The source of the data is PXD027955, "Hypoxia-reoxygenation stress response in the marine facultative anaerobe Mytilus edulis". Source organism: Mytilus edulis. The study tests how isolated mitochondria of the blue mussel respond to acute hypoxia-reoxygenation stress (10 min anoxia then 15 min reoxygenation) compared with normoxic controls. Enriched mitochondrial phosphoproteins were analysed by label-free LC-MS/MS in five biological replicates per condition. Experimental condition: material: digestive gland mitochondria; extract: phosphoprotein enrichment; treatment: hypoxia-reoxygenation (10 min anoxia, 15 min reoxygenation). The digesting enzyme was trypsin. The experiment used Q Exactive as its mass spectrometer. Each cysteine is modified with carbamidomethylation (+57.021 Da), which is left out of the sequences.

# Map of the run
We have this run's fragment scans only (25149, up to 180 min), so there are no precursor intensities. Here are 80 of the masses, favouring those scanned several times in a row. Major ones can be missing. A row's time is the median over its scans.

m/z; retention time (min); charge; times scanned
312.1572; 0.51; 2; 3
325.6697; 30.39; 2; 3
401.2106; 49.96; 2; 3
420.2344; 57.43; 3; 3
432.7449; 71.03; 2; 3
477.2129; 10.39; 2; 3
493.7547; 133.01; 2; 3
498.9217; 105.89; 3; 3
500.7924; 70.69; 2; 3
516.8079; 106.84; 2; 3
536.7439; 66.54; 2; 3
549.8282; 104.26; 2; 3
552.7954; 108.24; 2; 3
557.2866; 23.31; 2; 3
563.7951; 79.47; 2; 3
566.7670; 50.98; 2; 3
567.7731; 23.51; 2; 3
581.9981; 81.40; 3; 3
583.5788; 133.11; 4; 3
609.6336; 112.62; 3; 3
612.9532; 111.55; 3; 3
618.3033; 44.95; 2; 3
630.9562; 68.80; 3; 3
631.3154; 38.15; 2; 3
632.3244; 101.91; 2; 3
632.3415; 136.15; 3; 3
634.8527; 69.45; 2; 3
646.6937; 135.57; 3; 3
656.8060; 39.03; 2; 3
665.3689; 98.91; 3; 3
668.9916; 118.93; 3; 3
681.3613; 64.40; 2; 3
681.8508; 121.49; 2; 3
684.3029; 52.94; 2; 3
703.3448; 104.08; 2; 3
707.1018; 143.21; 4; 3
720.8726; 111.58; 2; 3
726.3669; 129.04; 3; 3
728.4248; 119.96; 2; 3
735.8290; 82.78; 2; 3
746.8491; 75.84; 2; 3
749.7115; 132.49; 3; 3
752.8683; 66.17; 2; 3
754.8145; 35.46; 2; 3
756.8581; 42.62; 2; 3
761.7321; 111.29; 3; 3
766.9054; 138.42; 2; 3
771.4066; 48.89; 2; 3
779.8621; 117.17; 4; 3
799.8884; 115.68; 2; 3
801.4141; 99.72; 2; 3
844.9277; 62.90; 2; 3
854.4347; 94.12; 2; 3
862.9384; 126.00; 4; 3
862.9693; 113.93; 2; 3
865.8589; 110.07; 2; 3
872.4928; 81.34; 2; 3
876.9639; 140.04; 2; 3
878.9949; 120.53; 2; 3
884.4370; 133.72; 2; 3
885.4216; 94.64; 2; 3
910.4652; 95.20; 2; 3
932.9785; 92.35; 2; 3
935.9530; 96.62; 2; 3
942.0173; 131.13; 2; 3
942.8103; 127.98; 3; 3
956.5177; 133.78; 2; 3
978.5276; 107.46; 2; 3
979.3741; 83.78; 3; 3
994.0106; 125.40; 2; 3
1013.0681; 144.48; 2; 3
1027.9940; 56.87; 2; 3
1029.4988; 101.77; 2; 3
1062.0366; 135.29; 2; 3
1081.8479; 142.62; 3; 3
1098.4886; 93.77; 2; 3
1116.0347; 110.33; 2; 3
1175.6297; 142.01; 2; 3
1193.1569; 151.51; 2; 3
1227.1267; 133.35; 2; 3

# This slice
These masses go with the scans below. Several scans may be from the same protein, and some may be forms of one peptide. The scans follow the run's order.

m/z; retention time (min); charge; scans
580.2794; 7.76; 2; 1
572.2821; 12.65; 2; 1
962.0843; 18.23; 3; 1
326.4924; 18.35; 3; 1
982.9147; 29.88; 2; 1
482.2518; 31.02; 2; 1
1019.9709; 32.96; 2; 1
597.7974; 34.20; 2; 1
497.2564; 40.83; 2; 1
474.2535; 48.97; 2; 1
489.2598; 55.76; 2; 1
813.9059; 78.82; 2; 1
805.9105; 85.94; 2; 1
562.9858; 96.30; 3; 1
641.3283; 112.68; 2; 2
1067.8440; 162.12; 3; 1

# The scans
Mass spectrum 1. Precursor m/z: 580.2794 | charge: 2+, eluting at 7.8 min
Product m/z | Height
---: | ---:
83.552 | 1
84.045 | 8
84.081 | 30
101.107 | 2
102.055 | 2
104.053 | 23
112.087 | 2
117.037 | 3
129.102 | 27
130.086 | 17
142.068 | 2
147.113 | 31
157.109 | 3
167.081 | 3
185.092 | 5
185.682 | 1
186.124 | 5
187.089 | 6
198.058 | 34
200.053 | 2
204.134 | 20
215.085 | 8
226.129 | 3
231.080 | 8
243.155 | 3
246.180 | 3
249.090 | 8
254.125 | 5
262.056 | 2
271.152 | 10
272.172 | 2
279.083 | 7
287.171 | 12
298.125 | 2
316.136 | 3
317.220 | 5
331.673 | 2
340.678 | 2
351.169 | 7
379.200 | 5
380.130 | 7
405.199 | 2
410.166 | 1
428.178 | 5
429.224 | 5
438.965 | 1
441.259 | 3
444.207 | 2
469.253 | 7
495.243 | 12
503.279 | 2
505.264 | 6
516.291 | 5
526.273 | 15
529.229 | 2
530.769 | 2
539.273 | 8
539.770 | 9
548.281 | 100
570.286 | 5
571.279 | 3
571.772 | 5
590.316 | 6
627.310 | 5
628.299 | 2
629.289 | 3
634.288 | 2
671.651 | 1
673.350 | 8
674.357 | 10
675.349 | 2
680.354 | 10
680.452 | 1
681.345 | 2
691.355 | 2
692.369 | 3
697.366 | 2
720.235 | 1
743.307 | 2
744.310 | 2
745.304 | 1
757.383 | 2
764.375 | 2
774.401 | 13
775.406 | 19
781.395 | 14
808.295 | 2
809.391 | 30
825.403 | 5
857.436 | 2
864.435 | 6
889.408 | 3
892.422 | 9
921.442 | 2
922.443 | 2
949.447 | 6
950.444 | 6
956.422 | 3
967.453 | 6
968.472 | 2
Matched peaks: 147.113 y1, 204.134 y2, 351.169 y3, 634.288 y6, 889.408 y9, 271.152 b2, 469.253 b4, 526.273 b5, 680.354 b7, 340.678 b7++, 809.391 b8, 405.199 b8++, 956.422 b9, 129.102 y1-H2O, 130.086 y1-NH3, 186.124 y2-H2O, 287.171 y3-CH4SO, 570.286 y6-CH4SO, 627.310 y7-CH4SO, 254.125 b2-NH3, 331.673 b7-H2O++, 892.422 b9-CH4SO, 949.447 b10-CH4SO, 243.155 a2, 441.259 a4, 781.395 a8, 548.281 p-CH4SO++, 571.279 p-H2O++, 571.772 p-NH3++, 84.045 immonium E-H2O, 84.081 immonium K-NH3, 101.107 immonium K, 102.055 immonium E, 104.053 immonium M, 112.087 immonium R-NH3, 950.444 b10-CH4SO isotope
Best match: RNPTGPGEM[Oxidation]GK
Est. probability: 0.99
Other candidates: none found
From: GALNT (MEDL_14067, A0A8S3QRU4)

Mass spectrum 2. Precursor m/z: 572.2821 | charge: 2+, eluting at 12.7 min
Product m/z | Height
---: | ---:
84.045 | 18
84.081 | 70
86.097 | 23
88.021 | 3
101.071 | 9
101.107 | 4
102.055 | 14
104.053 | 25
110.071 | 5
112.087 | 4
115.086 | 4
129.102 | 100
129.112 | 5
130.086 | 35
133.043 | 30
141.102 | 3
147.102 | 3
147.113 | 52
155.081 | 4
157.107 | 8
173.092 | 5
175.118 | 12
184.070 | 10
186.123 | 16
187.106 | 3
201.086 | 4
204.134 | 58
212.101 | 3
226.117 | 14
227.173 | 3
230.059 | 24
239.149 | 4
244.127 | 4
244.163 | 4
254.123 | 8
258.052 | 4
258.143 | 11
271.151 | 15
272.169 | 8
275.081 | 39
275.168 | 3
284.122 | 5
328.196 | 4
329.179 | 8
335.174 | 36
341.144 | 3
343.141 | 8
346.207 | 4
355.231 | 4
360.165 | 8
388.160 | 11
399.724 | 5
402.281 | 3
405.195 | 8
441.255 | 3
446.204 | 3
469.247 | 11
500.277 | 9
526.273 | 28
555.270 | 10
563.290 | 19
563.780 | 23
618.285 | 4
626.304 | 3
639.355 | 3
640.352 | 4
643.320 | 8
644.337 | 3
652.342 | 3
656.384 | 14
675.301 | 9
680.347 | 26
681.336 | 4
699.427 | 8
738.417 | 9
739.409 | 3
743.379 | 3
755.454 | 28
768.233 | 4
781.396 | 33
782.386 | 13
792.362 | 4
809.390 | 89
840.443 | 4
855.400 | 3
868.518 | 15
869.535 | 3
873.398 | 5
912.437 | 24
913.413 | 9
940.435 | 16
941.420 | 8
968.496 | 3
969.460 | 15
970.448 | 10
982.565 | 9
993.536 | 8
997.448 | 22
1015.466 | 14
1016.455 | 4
Relative to scan 1, the neutral mass is about 15.99 Da lighter. Shared peaks include that scan's b2, b4, b5, b7, b8, b8++, y1 and y2. Moved by the same mass: that scan's b9 to 940.435, y3 to 335.174, y6 to 618.285.
Matched peaks: 147.113 y1, 204.134 y2, 335.174 y3, 618.285 y6, 675.301 y7, 271.151 b2, 469.247 b4, 526.273 b5, 680.347 b7, 809.390 b8, 405.195 b8++, 940.435 b9, 997.448 b10, 129.102 y1-H2O, 130.086 y1-NH3, 186.123 y2-H2O, 187.106 y2-NH3, 446.204 y4-H2O, 855.400 y9-H2O, 254.123 b2-NH3, 792.362 b8-NH3, 129.112 a1, 441.255 a4, 781.396 a8, 912.437 a9, 969.460 a10, 212.101 internal GPG, 284.122 internal PGE, 341.144 internal GPGE, 84.045 immonium E-H2O, 84.081 immonium K-NH3, 101.107 immonium K, 102.055 immonium E, 104.053 immonium M, 112.087 immonium R-NH3
Best match: RNPTGPGEMGK
Est. probability: 0.99
Other candidates: none found
From: GALNT (MEDL_14067, A0A8S3QRU4)

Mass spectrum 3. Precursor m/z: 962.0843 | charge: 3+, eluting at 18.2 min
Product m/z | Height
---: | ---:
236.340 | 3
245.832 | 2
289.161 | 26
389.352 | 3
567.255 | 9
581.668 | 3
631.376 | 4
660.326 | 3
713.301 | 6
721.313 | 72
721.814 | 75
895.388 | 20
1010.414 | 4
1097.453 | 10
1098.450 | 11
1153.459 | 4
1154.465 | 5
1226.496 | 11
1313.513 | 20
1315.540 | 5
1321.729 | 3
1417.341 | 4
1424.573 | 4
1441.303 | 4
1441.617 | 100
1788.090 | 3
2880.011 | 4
Matched peaks: 289.161 y2, 1097.453 y9, 1313.513 b12, 1098.450 y9 isotope
Best match: M[Oxidation]DGMDRVSHPGNSLCLACDMMSLNR with an M+1 precursor
Est. probability: 0.30
Other candidates: MDGM[Oxidation]DRVSHPGNSLCLACDMMSLNR with an M+1 precursor, probability 0.15; other, probability 0.55
The doubt is over which residue is modified.
From: GALNT (MEDL_14067, A0A8S3QRU4), if the peptide is right

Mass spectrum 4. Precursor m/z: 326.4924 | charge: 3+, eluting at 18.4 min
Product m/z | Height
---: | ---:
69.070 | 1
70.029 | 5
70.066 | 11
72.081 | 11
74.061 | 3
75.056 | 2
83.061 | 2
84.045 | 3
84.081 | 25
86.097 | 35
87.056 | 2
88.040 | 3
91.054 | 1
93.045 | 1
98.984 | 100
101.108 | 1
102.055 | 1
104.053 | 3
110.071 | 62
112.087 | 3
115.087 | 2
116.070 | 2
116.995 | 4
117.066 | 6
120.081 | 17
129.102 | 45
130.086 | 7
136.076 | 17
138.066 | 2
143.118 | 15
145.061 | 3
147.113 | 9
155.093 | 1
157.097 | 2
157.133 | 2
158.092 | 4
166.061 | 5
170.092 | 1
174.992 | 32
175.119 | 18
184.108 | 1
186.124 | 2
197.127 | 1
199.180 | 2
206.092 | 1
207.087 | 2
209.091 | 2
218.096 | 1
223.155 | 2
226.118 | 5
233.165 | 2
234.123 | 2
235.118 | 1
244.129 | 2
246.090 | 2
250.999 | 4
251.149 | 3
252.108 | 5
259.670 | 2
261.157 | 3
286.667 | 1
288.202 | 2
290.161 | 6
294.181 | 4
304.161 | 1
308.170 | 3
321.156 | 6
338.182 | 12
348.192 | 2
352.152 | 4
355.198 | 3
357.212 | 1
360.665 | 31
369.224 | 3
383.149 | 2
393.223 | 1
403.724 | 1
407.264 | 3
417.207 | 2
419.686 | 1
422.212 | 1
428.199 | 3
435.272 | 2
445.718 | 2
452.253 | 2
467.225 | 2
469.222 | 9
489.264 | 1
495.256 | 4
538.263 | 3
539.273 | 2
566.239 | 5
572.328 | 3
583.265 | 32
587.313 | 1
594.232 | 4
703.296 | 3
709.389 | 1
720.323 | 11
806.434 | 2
Matched peaks: 175.119 y1, 338.182 y2, 469.222 y3, 235.118 y3++, 583.265 y4, 720.323 y5, 360.665 y5++, 417.207 y6++, 445.718 y7++, 145.061 b2, 158.092 y1-NH3, 321.156 y2-NH3, 566.239 y4-NH3, 703.296 y5-NH3, 352.152 y5-NH3++, 117.066 a2, 308.170 internal GIH, 383.149 internal HNM, 422.212 internal GIHN, 86.097 immonium L/I, 87.056 immonium N, 104.053 immonium M, 110.071 immonium H, 112.087 immonium R-NH3, 136.076 immonium Y
Best match: SGIHNMYR
Est. probability: 0.99
Other candidates: none found
From: 60S ribosomal protein L18a (MEDL_65605, A0A8S3V934)

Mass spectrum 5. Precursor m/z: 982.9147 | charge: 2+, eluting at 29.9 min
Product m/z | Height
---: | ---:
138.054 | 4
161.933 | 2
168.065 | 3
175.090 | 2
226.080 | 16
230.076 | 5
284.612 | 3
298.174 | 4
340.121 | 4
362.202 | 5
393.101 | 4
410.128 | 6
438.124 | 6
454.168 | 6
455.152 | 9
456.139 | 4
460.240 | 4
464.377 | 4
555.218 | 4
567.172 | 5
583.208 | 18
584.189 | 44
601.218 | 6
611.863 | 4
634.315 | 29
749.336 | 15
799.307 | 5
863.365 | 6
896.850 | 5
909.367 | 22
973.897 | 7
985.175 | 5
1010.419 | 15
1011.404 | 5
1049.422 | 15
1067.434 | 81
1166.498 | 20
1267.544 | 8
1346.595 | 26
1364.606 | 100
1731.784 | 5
Matched peaks: 362.202 y3, 634.315 y6, 749.336 y7, 909.367 y8, 1010.419 y9, 1067.434 y10, 1166.498 y11, 1267.544 y12, 1364.606 y13, 601.218 b5, 799.307 b7, 1049.422 y10-H2O, 1346.595 y13-H2O, 226.080 b2-NH3, 340.121 b3-H2O, 454.168 b4-H2O, 455.152 b4-NH3, 583.208 b5-H2O, 584.189 b5-NH3, 973.897 p-H2O++, 230.076 internal ND, 298.174 internal PTV
Best match: QNDNEPTVGTCDGSQSQK
Est. probability: 0.99
Other candidates: none found
From: GALNT (MEDL_14067, A0A8S3QRU4)

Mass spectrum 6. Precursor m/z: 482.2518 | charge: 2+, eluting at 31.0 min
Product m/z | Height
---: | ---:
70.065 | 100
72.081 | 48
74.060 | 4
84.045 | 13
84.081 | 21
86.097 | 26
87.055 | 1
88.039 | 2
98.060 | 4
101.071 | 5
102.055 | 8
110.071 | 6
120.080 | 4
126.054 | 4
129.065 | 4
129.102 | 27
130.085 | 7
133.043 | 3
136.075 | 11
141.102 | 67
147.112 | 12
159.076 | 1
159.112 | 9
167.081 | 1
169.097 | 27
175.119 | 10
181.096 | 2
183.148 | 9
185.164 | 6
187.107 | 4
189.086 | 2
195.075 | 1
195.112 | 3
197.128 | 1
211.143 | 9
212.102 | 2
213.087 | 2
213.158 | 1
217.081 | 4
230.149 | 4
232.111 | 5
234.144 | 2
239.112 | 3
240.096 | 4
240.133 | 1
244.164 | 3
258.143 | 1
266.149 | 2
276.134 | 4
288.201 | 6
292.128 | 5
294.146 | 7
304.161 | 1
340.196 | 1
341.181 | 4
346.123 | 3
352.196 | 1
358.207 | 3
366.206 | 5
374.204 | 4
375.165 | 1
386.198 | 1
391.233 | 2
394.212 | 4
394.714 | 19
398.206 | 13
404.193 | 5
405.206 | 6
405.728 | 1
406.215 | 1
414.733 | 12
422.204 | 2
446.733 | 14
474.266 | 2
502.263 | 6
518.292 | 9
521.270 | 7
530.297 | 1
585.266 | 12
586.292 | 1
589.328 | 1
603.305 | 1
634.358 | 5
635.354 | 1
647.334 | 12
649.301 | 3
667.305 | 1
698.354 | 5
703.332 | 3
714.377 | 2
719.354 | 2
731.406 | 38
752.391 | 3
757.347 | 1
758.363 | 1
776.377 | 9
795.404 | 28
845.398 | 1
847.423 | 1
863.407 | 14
Matched peaks: 147.112 y1, 294.146 y2, 422.204 y3, 585.266 y4, 698.354 y5, 795.404 y6, 398.206 y6++, 446.733 y7++, 169.097 b2, 266.149 b3, 129.102 y1-H2O, 130.085 y1-NH3, 230.149 y2-CH4SO, 358.207 y3-CH4SO, 404.193 y3-H2O, 521.270 y4-CH4SO, 634.358 y5-CH4SO, 731.406 y6-CH4SO, 366.206 y6-CH4SO++, 414.733 y7-CH4SO++, 141.102 a2, 183.148 internal PL-CO, 195.112 internal PP, 211.143 internal PL, 292.128 internal YQ, 374.204 internal PLY, 502.263 internal PLYQ, 649.301 internal PLYQM[Oxidation], 70.065 immonium P, 84.045 immonium Q-NH3, 84.081 immonium K-NH3, 86.097 immonium L/I, 101.071 immonium Q, 136.075 immonium Y
Best match: APPLYQM[Oxidation]K
Est. probability: 0.99
Other candidates: none found
From: 60S ribosomal protein L18a (MEDL_65605, A0A8S3V934)
Further peaks fit a co-eluting peptide: VSEELTER/2 at m/z 481.74, with 175.119 y1, 187.107 b2, 304.161 y2, 405.206 y3, 518.292 y4, 647.334 y5, 776.377 y6, 863.407 y7

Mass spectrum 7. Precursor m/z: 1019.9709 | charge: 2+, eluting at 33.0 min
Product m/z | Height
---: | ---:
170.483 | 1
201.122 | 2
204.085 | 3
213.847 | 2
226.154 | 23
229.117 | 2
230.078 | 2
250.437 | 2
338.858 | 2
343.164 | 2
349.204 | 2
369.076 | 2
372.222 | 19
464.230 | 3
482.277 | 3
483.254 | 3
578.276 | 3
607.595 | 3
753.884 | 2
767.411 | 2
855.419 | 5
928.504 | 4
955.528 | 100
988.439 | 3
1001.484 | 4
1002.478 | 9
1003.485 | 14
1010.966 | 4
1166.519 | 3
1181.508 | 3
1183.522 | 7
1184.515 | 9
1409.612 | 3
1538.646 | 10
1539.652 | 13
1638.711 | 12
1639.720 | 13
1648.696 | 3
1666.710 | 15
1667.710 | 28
Matched peaks: 372.222 y3, 855.419 y7, 229.117 b2, 1183.522 b11, 1409.612 b13, 1538.646 b14, 1666.710 b15, 483.254 y4-NH3, 1648.696 b15-H2O, 201.122 a2, 1638.711 a15, 1539.652 b14 isotope, 1639.720 a15 isotope, 1667.710 b15 isotope
Best match: EVEEGGERPAEPEEQPKQ with an M+1 precursor
Est. probability: 0.90
Other candidates: none found
From: NADH dehydrogenase [ubiquinone] iron-sulfur protein 3, mitochondrial (MEDL_313, A0A8S3PMQ7)

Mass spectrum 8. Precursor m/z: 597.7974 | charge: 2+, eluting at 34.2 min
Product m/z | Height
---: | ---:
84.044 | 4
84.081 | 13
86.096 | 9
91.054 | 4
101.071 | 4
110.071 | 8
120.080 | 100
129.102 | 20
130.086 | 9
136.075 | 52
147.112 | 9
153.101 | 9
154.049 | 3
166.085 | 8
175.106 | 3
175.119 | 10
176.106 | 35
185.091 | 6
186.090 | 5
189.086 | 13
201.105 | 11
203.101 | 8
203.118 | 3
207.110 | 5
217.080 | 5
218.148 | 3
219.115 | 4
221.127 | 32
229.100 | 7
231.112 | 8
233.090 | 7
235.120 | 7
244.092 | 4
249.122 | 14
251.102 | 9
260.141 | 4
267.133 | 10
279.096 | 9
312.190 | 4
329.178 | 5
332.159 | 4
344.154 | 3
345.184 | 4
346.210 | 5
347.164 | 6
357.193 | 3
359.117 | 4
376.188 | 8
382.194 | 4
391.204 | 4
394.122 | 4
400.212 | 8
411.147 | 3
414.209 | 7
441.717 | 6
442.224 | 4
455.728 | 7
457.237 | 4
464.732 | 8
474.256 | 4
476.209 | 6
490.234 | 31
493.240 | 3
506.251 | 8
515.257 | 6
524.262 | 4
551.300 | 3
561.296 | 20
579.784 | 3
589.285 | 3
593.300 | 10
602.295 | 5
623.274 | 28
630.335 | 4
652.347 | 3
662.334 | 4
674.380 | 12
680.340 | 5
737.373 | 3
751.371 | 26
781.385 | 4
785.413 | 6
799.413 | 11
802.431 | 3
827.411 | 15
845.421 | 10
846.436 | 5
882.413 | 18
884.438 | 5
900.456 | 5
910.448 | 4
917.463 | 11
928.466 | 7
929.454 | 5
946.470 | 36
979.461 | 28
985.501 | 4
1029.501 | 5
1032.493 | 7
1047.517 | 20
Matched peaks: 166.085 y1, 267.133 y2, 602.295 y5, 845.421 y7, 946.470 y8, 1047.517 y9, 524.262 y9++, 249.122 b2, 593.300 b5, 827.411 b7, 414.209 b7++, 928.466 b8, 464.732 b8++, 1029.501 b9, 515.257 b9++, 231.112 b2-H2O, 332.159 b3-H2O, 910.448 b8-H2O, 455.728 b8-H2O++, 506.251 b9-H2O++, 221.127 a2, 799.413 a7, 589.285 p-NH3++, 345.184 internal TSR, 110.071 immonium H, 120.080 immonium F
Best match: FTTSRPHTTF
Est. probability: 0.99
Other candidates: none found
From: 60S ribosomal protein L18a (MEDL_65605, A0A8S3V934)

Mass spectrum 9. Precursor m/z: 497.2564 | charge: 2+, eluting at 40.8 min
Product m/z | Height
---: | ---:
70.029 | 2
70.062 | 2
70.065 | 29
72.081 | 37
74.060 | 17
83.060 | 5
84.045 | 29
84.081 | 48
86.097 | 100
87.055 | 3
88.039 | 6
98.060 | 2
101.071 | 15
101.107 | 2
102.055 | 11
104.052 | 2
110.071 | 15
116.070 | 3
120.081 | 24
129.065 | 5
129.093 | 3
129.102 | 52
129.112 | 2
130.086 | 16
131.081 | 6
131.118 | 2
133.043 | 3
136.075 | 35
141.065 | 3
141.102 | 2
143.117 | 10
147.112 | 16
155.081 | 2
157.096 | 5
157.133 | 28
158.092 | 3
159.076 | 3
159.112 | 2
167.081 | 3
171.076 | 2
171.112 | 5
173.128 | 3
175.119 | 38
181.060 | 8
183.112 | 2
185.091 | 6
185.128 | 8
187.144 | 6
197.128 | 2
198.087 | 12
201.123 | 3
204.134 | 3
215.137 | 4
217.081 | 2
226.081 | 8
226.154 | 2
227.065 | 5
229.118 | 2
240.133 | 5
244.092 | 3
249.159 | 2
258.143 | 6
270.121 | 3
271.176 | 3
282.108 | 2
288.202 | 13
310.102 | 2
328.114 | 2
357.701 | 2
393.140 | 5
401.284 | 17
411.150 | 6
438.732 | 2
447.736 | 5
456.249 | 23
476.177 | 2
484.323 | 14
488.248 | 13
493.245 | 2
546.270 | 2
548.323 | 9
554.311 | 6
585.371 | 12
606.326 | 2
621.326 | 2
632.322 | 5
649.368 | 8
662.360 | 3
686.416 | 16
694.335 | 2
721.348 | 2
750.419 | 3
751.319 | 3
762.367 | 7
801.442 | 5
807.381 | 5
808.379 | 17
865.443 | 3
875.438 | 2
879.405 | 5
Matched peaks: 175.119 y1, 288.202 y2, 401.284 y3, 548.323 y4, 649.368 y5, 750.419 y6, 865.443 y7, 244.092 b2, 158.092 y1-NH3, 271.176 y2-NH3, 484.323 y4-CH4SO, 585.371 y5-CH4SO, 686.416 y6-CH4SO, 801.442 y7-CH4SO, 226.081 b2-H2O, 227.065 b2-NH3, 328.114 b3-NH3, 101.071 a1, 488.248 p-H2O++, 74.060 immonium T, 84.045 immonium Q-NH3, 86.097 immonium L/I, 88.039 immonium D, 104.052 immonium M, 129.112 immonium R
Best match: QDTTM[Oxidation]LIR
Est. probability: 0.99
Other candidates: none found
From: BLNK (MEDL_15375, A0A8S3R6I0)

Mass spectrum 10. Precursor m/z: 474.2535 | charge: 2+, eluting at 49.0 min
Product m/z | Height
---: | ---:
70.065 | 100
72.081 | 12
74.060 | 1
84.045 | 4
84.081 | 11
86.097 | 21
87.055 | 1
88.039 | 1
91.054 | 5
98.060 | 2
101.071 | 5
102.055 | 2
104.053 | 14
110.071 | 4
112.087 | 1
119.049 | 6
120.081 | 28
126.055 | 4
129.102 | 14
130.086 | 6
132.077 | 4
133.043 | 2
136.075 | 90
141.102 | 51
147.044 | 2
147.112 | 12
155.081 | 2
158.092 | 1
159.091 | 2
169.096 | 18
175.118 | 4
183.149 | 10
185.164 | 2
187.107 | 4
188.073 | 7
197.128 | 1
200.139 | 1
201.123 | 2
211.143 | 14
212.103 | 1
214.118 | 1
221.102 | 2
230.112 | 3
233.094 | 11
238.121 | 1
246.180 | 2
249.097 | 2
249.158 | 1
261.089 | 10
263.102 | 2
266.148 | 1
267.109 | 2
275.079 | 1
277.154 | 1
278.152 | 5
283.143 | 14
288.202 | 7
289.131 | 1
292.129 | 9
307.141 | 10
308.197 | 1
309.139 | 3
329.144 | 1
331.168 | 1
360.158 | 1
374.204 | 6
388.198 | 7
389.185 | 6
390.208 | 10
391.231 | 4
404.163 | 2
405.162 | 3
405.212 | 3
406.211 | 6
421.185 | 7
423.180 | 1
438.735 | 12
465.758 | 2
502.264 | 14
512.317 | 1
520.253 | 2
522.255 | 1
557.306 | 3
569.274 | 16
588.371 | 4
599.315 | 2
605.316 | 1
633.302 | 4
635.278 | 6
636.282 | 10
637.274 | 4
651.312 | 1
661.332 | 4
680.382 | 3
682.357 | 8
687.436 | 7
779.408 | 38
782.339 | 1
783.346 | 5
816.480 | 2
Against scan 6, this peptide measures about 16.00 Da lighter. Shared peaks include that scan's b2, b3 and y1. Moved by the same mass: that scan's y2 to 278.152, y3 to 406.211, y4 to 569.274, y5 to 682.357, y6 to 779.408.
Matched peaks: 147.112 y1, 278.152 y2, 406.211 y3, 569.274 y4, 682.357 y5, 779.408 y6, 390.208 y6++, 438.735 y7++, 169.096 b2, 266.148 b3, 129.102 y1-H2O, 130.086 y1-NH3, 388.198 y3-H2O, 389.185 y3-NH3, 141.102 a2, 183.149 internal PL-CO, 211.143 internal PL, 249.158 internal LY-CO, 277.154 internal LY, 292.129 internal YQ, 308.197 internal PPL, 374.204 internal PLY, 405.212 internal LYQ, 502.264 internal PLYQ, 599.315 internal PPLYQ, 633.302 internal PLYQM, 70.065 immonium P, 84.045 immonium Q-NH3, 84.081 immonium K-NH3, 86.097 immonium L/I, 101.071 immonium Q, 104.053 immonium M, 136.075 immonium Y
Best match: APPLYQMK
Est. probability: 0.99
Other candidates: none found
From: 60S ribosomal protein L18a (MEDL_65605, A0A8S3V934)

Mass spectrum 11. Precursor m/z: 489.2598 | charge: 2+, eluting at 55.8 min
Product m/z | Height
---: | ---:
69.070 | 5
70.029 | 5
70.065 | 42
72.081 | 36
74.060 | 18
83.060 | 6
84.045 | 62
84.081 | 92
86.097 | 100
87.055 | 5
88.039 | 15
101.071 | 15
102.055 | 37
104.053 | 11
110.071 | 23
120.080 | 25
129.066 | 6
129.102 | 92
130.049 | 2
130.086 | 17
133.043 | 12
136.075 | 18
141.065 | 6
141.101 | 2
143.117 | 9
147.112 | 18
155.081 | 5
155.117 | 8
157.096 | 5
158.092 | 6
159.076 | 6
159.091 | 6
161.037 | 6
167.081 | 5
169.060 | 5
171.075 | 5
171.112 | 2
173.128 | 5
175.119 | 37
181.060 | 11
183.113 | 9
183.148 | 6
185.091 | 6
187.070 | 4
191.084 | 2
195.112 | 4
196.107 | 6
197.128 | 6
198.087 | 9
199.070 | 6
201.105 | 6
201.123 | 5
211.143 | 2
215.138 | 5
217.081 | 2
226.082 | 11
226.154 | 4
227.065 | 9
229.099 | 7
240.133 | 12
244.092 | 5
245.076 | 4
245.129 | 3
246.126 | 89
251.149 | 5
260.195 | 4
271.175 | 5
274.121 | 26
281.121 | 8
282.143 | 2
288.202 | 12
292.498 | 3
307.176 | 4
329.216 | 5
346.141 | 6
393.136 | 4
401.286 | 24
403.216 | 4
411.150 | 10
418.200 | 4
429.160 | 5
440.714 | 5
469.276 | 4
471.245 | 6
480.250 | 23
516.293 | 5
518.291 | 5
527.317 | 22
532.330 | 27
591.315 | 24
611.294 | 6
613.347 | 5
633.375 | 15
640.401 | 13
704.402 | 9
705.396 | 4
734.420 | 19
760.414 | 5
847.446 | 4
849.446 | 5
Compared with scan 9, the neutral mass is about 15.99 Da lighter. The peaks in common include scan 9's b2, y1, y2 and y3. Moved by the same mass: scan 9's y4 to 532.330, y5 to 633.375, y6 to 734.420, y7 to 849.446.
Matched peaks: 175.119 y1, 288.202 y2, 401.286 y3, 532.330 y4, 633.375 y5, 734.420 y6, 849.446 y7, 244.092 b2, 158.092 y1-NH3, 271.175 y2-NH3, 226.082 b2-H2O, 227.065 b2-NH3, 429.160 b4-NH3, 101.071 a1, 480.250 p-H2O++, 74.060 immonium T, 84.045 immonium Q-NH3, 86.097 immonium L/I, 88.039 immonium D, 104.053 immonium M
Best match: QDTTMLIR
Est. probability: 0.99
Other candidates: none found
From: BLNK (MEDL_15375, A0A8S3R6I0)

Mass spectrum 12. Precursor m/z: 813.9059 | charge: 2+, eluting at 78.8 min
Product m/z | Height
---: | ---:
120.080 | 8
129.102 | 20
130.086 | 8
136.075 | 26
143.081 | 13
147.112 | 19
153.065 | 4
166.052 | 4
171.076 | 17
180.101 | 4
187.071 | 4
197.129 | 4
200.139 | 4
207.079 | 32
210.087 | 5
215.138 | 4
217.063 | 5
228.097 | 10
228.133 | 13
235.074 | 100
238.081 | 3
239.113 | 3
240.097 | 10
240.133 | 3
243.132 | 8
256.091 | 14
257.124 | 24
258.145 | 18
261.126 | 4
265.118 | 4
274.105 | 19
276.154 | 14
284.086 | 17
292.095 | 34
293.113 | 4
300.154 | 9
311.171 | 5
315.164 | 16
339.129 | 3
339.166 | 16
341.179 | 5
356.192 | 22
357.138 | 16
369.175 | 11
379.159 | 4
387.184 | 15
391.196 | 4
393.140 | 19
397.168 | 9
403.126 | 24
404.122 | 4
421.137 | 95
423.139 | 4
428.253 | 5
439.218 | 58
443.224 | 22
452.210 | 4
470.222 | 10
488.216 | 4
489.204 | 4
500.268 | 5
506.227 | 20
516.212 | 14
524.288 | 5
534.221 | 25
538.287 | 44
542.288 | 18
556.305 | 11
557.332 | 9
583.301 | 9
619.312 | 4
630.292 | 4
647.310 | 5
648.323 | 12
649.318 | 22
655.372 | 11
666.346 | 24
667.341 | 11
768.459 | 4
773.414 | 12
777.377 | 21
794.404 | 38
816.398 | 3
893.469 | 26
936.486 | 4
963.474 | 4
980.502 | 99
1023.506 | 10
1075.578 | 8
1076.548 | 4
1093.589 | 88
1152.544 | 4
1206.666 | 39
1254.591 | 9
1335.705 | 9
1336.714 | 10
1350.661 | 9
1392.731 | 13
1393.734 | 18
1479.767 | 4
Matched peaks: 147.112 y1, 276.154 y2, 439.218 y3, 538.287 y4, 666.346 y5, 794.404 y6, 893.469 y7, 980.502 y8, 1093.589 y9, 1206.666 y10, 1335.705 y11, 1392.731 y12, 1479.767 y13, 235.074 b2, 292.095 b3, 421.137 b4, 534.221 b5, 647.310 b6, 129.102 y1-H2O, 130.086 y1-NH3, 258.145 y2-H2O, 649.318 y5-NH3, 777.377 y6-NH3, 963.474 y8-NH3, 1075.578 y9-H2O, 1076.548 y9-NH3, 171.076 b2-CH4SO, 217.063 b2-H2O, 228.097 b3-CH4SO, 357.138 b4-CH4SO, 403.126 b4-H2O, 470.222 b5-CH4SO, 516.212 b5-H2O, 207.079 a2, 393.140 a4, 506.227 a5, 619.312 a6, 187.071 internal GE, 200.139 internal VQ-CO, 215.138 internal EI-CO, 228.133 internal VQ, 243.132 internal EI, 256.091 internal SGE-H2O, 257.124 internal QQ, 265.118 internal YE-CO, 274.105 internal SGE, 293.113 internal YE, 300.154 internal GEI, 315.164 internal SVQ, 356.192 internal VQQ, 387.184 internal SGEI, 391.196 internal QVY, 443.224 internal SVQQ, 136.075 immonium Y, 1336.714 y11 isotope, 1393.734 y12 isotope
Best match: M[Oxidation]SGEILSVQQVYEK
Est. probability: 0.99
Other candidates: none found
From: 60S ribosomal protein L18a (MEDL_65605, A0A8S3V934)

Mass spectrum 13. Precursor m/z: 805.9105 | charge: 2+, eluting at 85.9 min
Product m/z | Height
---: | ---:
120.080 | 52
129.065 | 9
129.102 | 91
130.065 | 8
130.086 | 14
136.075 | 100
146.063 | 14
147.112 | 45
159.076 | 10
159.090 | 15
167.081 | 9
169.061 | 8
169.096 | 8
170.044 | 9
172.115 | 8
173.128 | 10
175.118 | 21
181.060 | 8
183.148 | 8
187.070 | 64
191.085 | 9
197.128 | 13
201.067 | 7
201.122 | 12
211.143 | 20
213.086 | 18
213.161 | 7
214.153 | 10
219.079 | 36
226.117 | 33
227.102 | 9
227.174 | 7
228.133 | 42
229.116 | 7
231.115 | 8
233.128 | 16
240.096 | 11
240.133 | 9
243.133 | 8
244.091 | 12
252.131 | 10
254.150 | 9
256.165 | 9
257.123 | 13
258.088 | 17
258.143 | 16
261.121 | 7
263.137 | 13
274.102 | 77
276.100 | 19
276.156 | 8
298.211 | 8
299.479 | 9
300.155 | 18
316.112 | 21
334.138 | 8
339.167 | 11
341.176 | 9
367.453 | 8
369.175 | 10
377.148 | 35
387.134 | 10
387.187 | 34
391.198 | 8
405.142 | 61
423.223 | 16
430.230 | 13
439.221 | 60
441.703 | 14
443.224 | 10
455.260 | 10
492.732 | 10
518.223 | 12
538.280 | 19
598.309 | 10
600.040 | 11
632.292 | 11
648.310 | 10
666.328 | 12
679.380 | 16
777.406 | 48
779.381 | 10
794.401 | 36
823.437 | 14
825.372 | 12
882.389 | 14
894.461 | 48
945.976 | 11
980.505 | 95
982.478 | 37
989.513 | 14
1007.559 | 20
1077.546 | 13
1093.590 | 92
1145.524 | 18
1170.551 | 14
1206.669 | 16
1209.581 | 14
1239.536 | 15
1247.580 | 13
Compared with scan 12, this peptide measures about 15.99 Da lighter. Shared peaks include that scan's y1, y2, y3, y4, y6, y8, y9 and y10. Shifted by that mass: scan 12's b2 to 219.079, b3 to 276.100, b4 to 405.142, b5 to 518.223.
Matched peaks: 147.112 y1, 276.156 y2, 439.221 y3, 538.280 y4, 794.401 y6, 980.505 y8, 1093.590 y9, 1206.669 y10, 219.079 b2, 276.100 b3, 405.142 b4, 518.223 b5, 129.102 y1-H2O, 130.086 y1-NH3, 258.143 y2-H2O, 201.067 b2-H2O, 258.088 b3-H2O, 387.134 b4-H2O, 191.085 a2, 377.148 a4, 274.102 internal SGE, 300.155 internal GEI, 387.187 internal SGEI, 391.198 internal QVY, 443.224 internal SVQQ, 455.260 internal VQQV, 136.075 immonium Y
Best match: MSGEILSVQQVYEK
Est. probability: 0.99
Other candidates: none found
From: 60S ribosomal protein L18a (MEDL_65605, A0A8S3V934)

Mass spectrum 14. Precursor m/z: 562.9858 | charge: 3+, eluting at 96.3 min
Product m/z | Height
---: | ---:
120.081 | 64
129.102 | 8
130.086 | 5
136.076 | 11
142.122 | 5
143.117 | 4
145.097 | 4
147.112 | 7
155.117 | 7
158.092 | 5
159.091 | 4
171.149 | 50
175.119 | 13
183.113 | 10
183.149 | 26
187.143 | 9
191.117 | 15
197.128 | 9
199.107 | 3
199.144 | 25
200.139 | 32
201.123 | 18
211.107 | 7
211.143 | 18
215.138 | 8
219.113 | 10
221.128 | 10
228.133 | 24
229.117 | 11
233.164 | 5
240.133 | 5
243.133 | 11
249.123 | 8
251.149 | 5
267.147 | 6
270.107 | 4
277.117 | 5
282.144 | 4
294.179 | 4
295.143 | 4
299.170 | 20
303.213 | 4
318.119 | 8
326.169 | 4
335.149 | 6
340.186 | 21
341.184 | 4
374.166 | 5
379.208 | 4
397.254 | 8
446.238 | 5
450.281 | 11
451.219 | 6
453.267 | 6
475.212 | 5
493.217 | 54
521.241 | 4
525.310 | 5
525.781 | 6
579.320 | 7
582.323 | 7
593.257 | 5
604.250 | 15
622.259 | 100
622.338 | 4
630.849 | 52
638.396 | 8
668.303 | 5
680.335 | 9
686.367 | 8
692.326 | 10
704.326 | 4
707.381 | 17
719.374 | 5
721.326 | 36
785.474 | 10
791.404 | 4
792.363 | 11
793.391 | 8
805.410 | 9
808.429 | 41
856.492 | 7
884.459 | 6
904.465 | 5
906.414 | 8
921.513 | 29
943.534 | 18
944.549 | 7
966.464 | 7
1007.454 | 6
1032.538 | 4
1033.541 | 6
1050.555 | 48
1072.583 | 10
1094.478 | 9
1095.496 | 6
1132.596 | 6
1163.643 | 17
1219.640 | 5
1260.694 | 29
Matched peaks: 147.112 y1, 303.213 y2, 450.281 y3, 579.320 y4, 707.381 y5, 808.429 y6, 921.513 y7, 1050.555 y8, 525.781 y8++, 1163.643 y9, 582.323 y9++, 1260.694 y10, 630.849 y10++, 199.144 b2, 129.102 y1-H2O, 130.086 y1-NH3, 791.404 y6-NH3, 1032.538 y8-H2O, 622.338 y10-NH3++, 686.367 y11-H2O++, 171.149 a2, 326.169 internal VEP, 340.186 internal EPL, 453.267 internal PLEL, 120.081 immonium F
Best match: VVVEPLELTQEFRK
Est. probability: 0.99
Other candidates: none found
From: NADH dehydrogenase [ubiquinone] iron-sulfur protein 3, mitochondrial (MEDL_313, A0A8S3PMQ7)

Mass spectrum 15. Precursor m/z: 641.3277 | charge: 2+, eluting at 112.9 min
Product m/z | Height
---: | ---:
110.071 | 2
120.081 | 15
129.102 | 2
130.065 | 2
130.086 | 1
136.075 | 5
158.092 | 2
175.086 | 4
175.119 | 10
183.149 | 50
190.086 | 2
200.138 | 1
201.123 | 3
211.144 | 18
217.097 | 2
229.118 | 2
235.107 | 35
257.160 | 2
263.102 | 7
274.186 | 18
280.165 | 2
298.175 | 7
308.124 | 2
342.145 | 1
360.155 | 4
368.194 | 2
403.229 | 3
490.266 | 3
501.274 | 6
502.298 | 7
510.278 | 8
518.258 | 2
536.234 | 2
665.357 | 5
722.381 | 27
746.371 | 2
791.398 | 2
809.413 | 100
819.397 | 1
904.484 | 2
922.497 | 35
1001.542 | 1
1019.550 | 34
Matched peaks: 175.119 y1, 274.186 y2, 403.229 y3, 502.298 y4, 665.357 y5, 722.381 y6, 809.413 y7, 922.497 y8, 1019.550 y9, 510.278 y9++, 263.102 b2, 360.155 b3, 158.092 y1-NH3, 257.160 y2-NH3, 791.398 y7-H2O, 904.484 y8-H2O, 1001.542 y9-H2O, 501.274 y9-H2O++, 342.145 b3-H2O, 235.107 a2, 183.149 internal PL-CO, 201.123 internal LS, 211.144 internal PL, 229.118 internal VE, 280.165 internal PLS-H2O, 298.175 internal PLS, 308.124 internal SGY, 518.258 internal PLSGY, 120.081 immonium F, 136.075 immonium Y
Best match: DFPLSGYVEVR
Est. probability: 0.99
Other candidates: none found
From: NADH dehydrogenase [ubiquinone] iron-sulfur protein 3, mitochondrial (MEDL_313, A0A8S3PMQ7)

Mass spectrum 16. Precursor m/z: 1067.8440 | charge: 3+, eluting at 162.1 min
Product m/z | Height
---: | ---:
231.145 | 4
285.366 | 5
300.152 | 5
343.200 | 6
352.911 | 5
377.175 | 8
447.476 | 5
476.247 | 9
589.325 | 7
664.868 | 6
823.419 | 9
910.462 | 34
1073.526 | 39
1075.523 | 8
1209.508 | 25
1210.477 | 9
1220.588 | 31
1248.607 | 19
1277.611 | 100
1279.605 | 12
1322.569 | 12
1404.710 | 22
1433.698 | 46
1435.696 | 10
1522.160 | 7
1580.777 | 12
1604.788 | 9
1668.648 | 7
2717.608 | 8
Matched peaks: nothing assigned
Best match: unidentified
A peptide near this m/z would explain some peaks: LGEASSATEM[Oxidation]TDLIGQFGVGFYSSFLVSDR/3 at m/z 1067.51, with 377.175 y3, 476.247 y4, 910.462 y8, 1073.526 y9, 1220.588 y10, 1277.611 y11, 1322.569 b13, 1433.698 y13, 1580.777 y14

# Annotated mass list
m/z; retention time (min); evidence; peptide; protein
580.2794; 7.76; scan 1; RNPTGPGEM[Oxidation]GK; GALNT (A0A8S3QRU4)
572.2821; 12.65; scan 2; RNPTGPGEMGK; GALNT (A0A8S3QRU4)
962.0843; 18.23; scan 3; M[Oxidation]DGMDRVSHPGNSLCLACDMMSLNR with an M+1 precursor (only a guess); GALNT (A0A8S3QRU4), if the peptide is right
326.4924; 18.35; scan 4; SGIHNMYR; 60S ribosomal protein L18a (A0A8S3V934)
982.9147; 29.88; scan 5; QNDNEPTVGTCDGSQSQK; GALNT (A0A8S3QRU4)
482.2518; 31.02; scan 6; APPLYQM[Oxidation]K; 60S ribosomal protein L18a (A0A8S3V934)
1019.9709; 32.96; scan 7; EVEEGGERPAEPEEQPKQ with an M+1 precursor; NADH dehydrogenase [ubiquinone] iron-sulfur protein 3, mitochondrial (A0A8S3PMQ7)
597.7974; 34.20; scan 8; FTTSRPHTTF; 60S ribosomal protein L18a (A0A8S3V934)
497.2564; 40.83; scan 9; QDTTM[Oxidation]LIR; BLNK (A0A8S3R6I0)
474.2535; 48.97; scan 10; APPLYQMK; 60S ribosomal protein L18a (A0A8S3V934)
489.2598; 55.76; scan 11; QDTTMLIR; BLNK (A0A8S3R6I0)
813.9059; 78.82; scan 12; M[Oxidation]SGEILSVQQVYEK; 60S ribosomal protein L18a (A0A8S3V934)
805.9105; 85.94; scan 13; MSGEILSVQQVYEK; 60S ribosomal protein L18a (A0A8S3V934)
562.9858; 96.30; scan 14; VVVEPLELTQEFRK; NADH dehydrogenase [ubiquinone] iron-sulfur protein 3, mitochondrial (A0A8S3PMQ7)
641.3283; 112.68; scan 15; DFPLSGYVEVR; NADH dehydrogenase [ubiquinone] iron-sulfur protein 3, mitochondrial (A0A8S3PMQ7)
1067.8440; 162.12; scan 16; unknown; -

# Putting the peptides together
- Scans 1, 2 and 5: 2 peptides of GALNT (MEDL_14067, A0A8S3QRU4). These scans cover residues 72-82 and 581-598 of its 1210 residues. Scan 3 may belong here too.
- Scans 4, 6, 8, 10, 12 and 13: 4 peptides of 60S ribosomal protein L18a (MEDL_65605, A0A8S3V934). These scans cover residues 24-31, 57-70, 88-95 and 167-176 of its 176 residues.
- Scans 7, 14 and 15: 3 peptides of NADH dehydrogenase [ubiquinone] iron-sulfur protein 3, mitochondrial (MEDL_313, A0A8S3PMQ7). These scans cover residues 202-212, 220-233 and 248-265 of its 265 residues.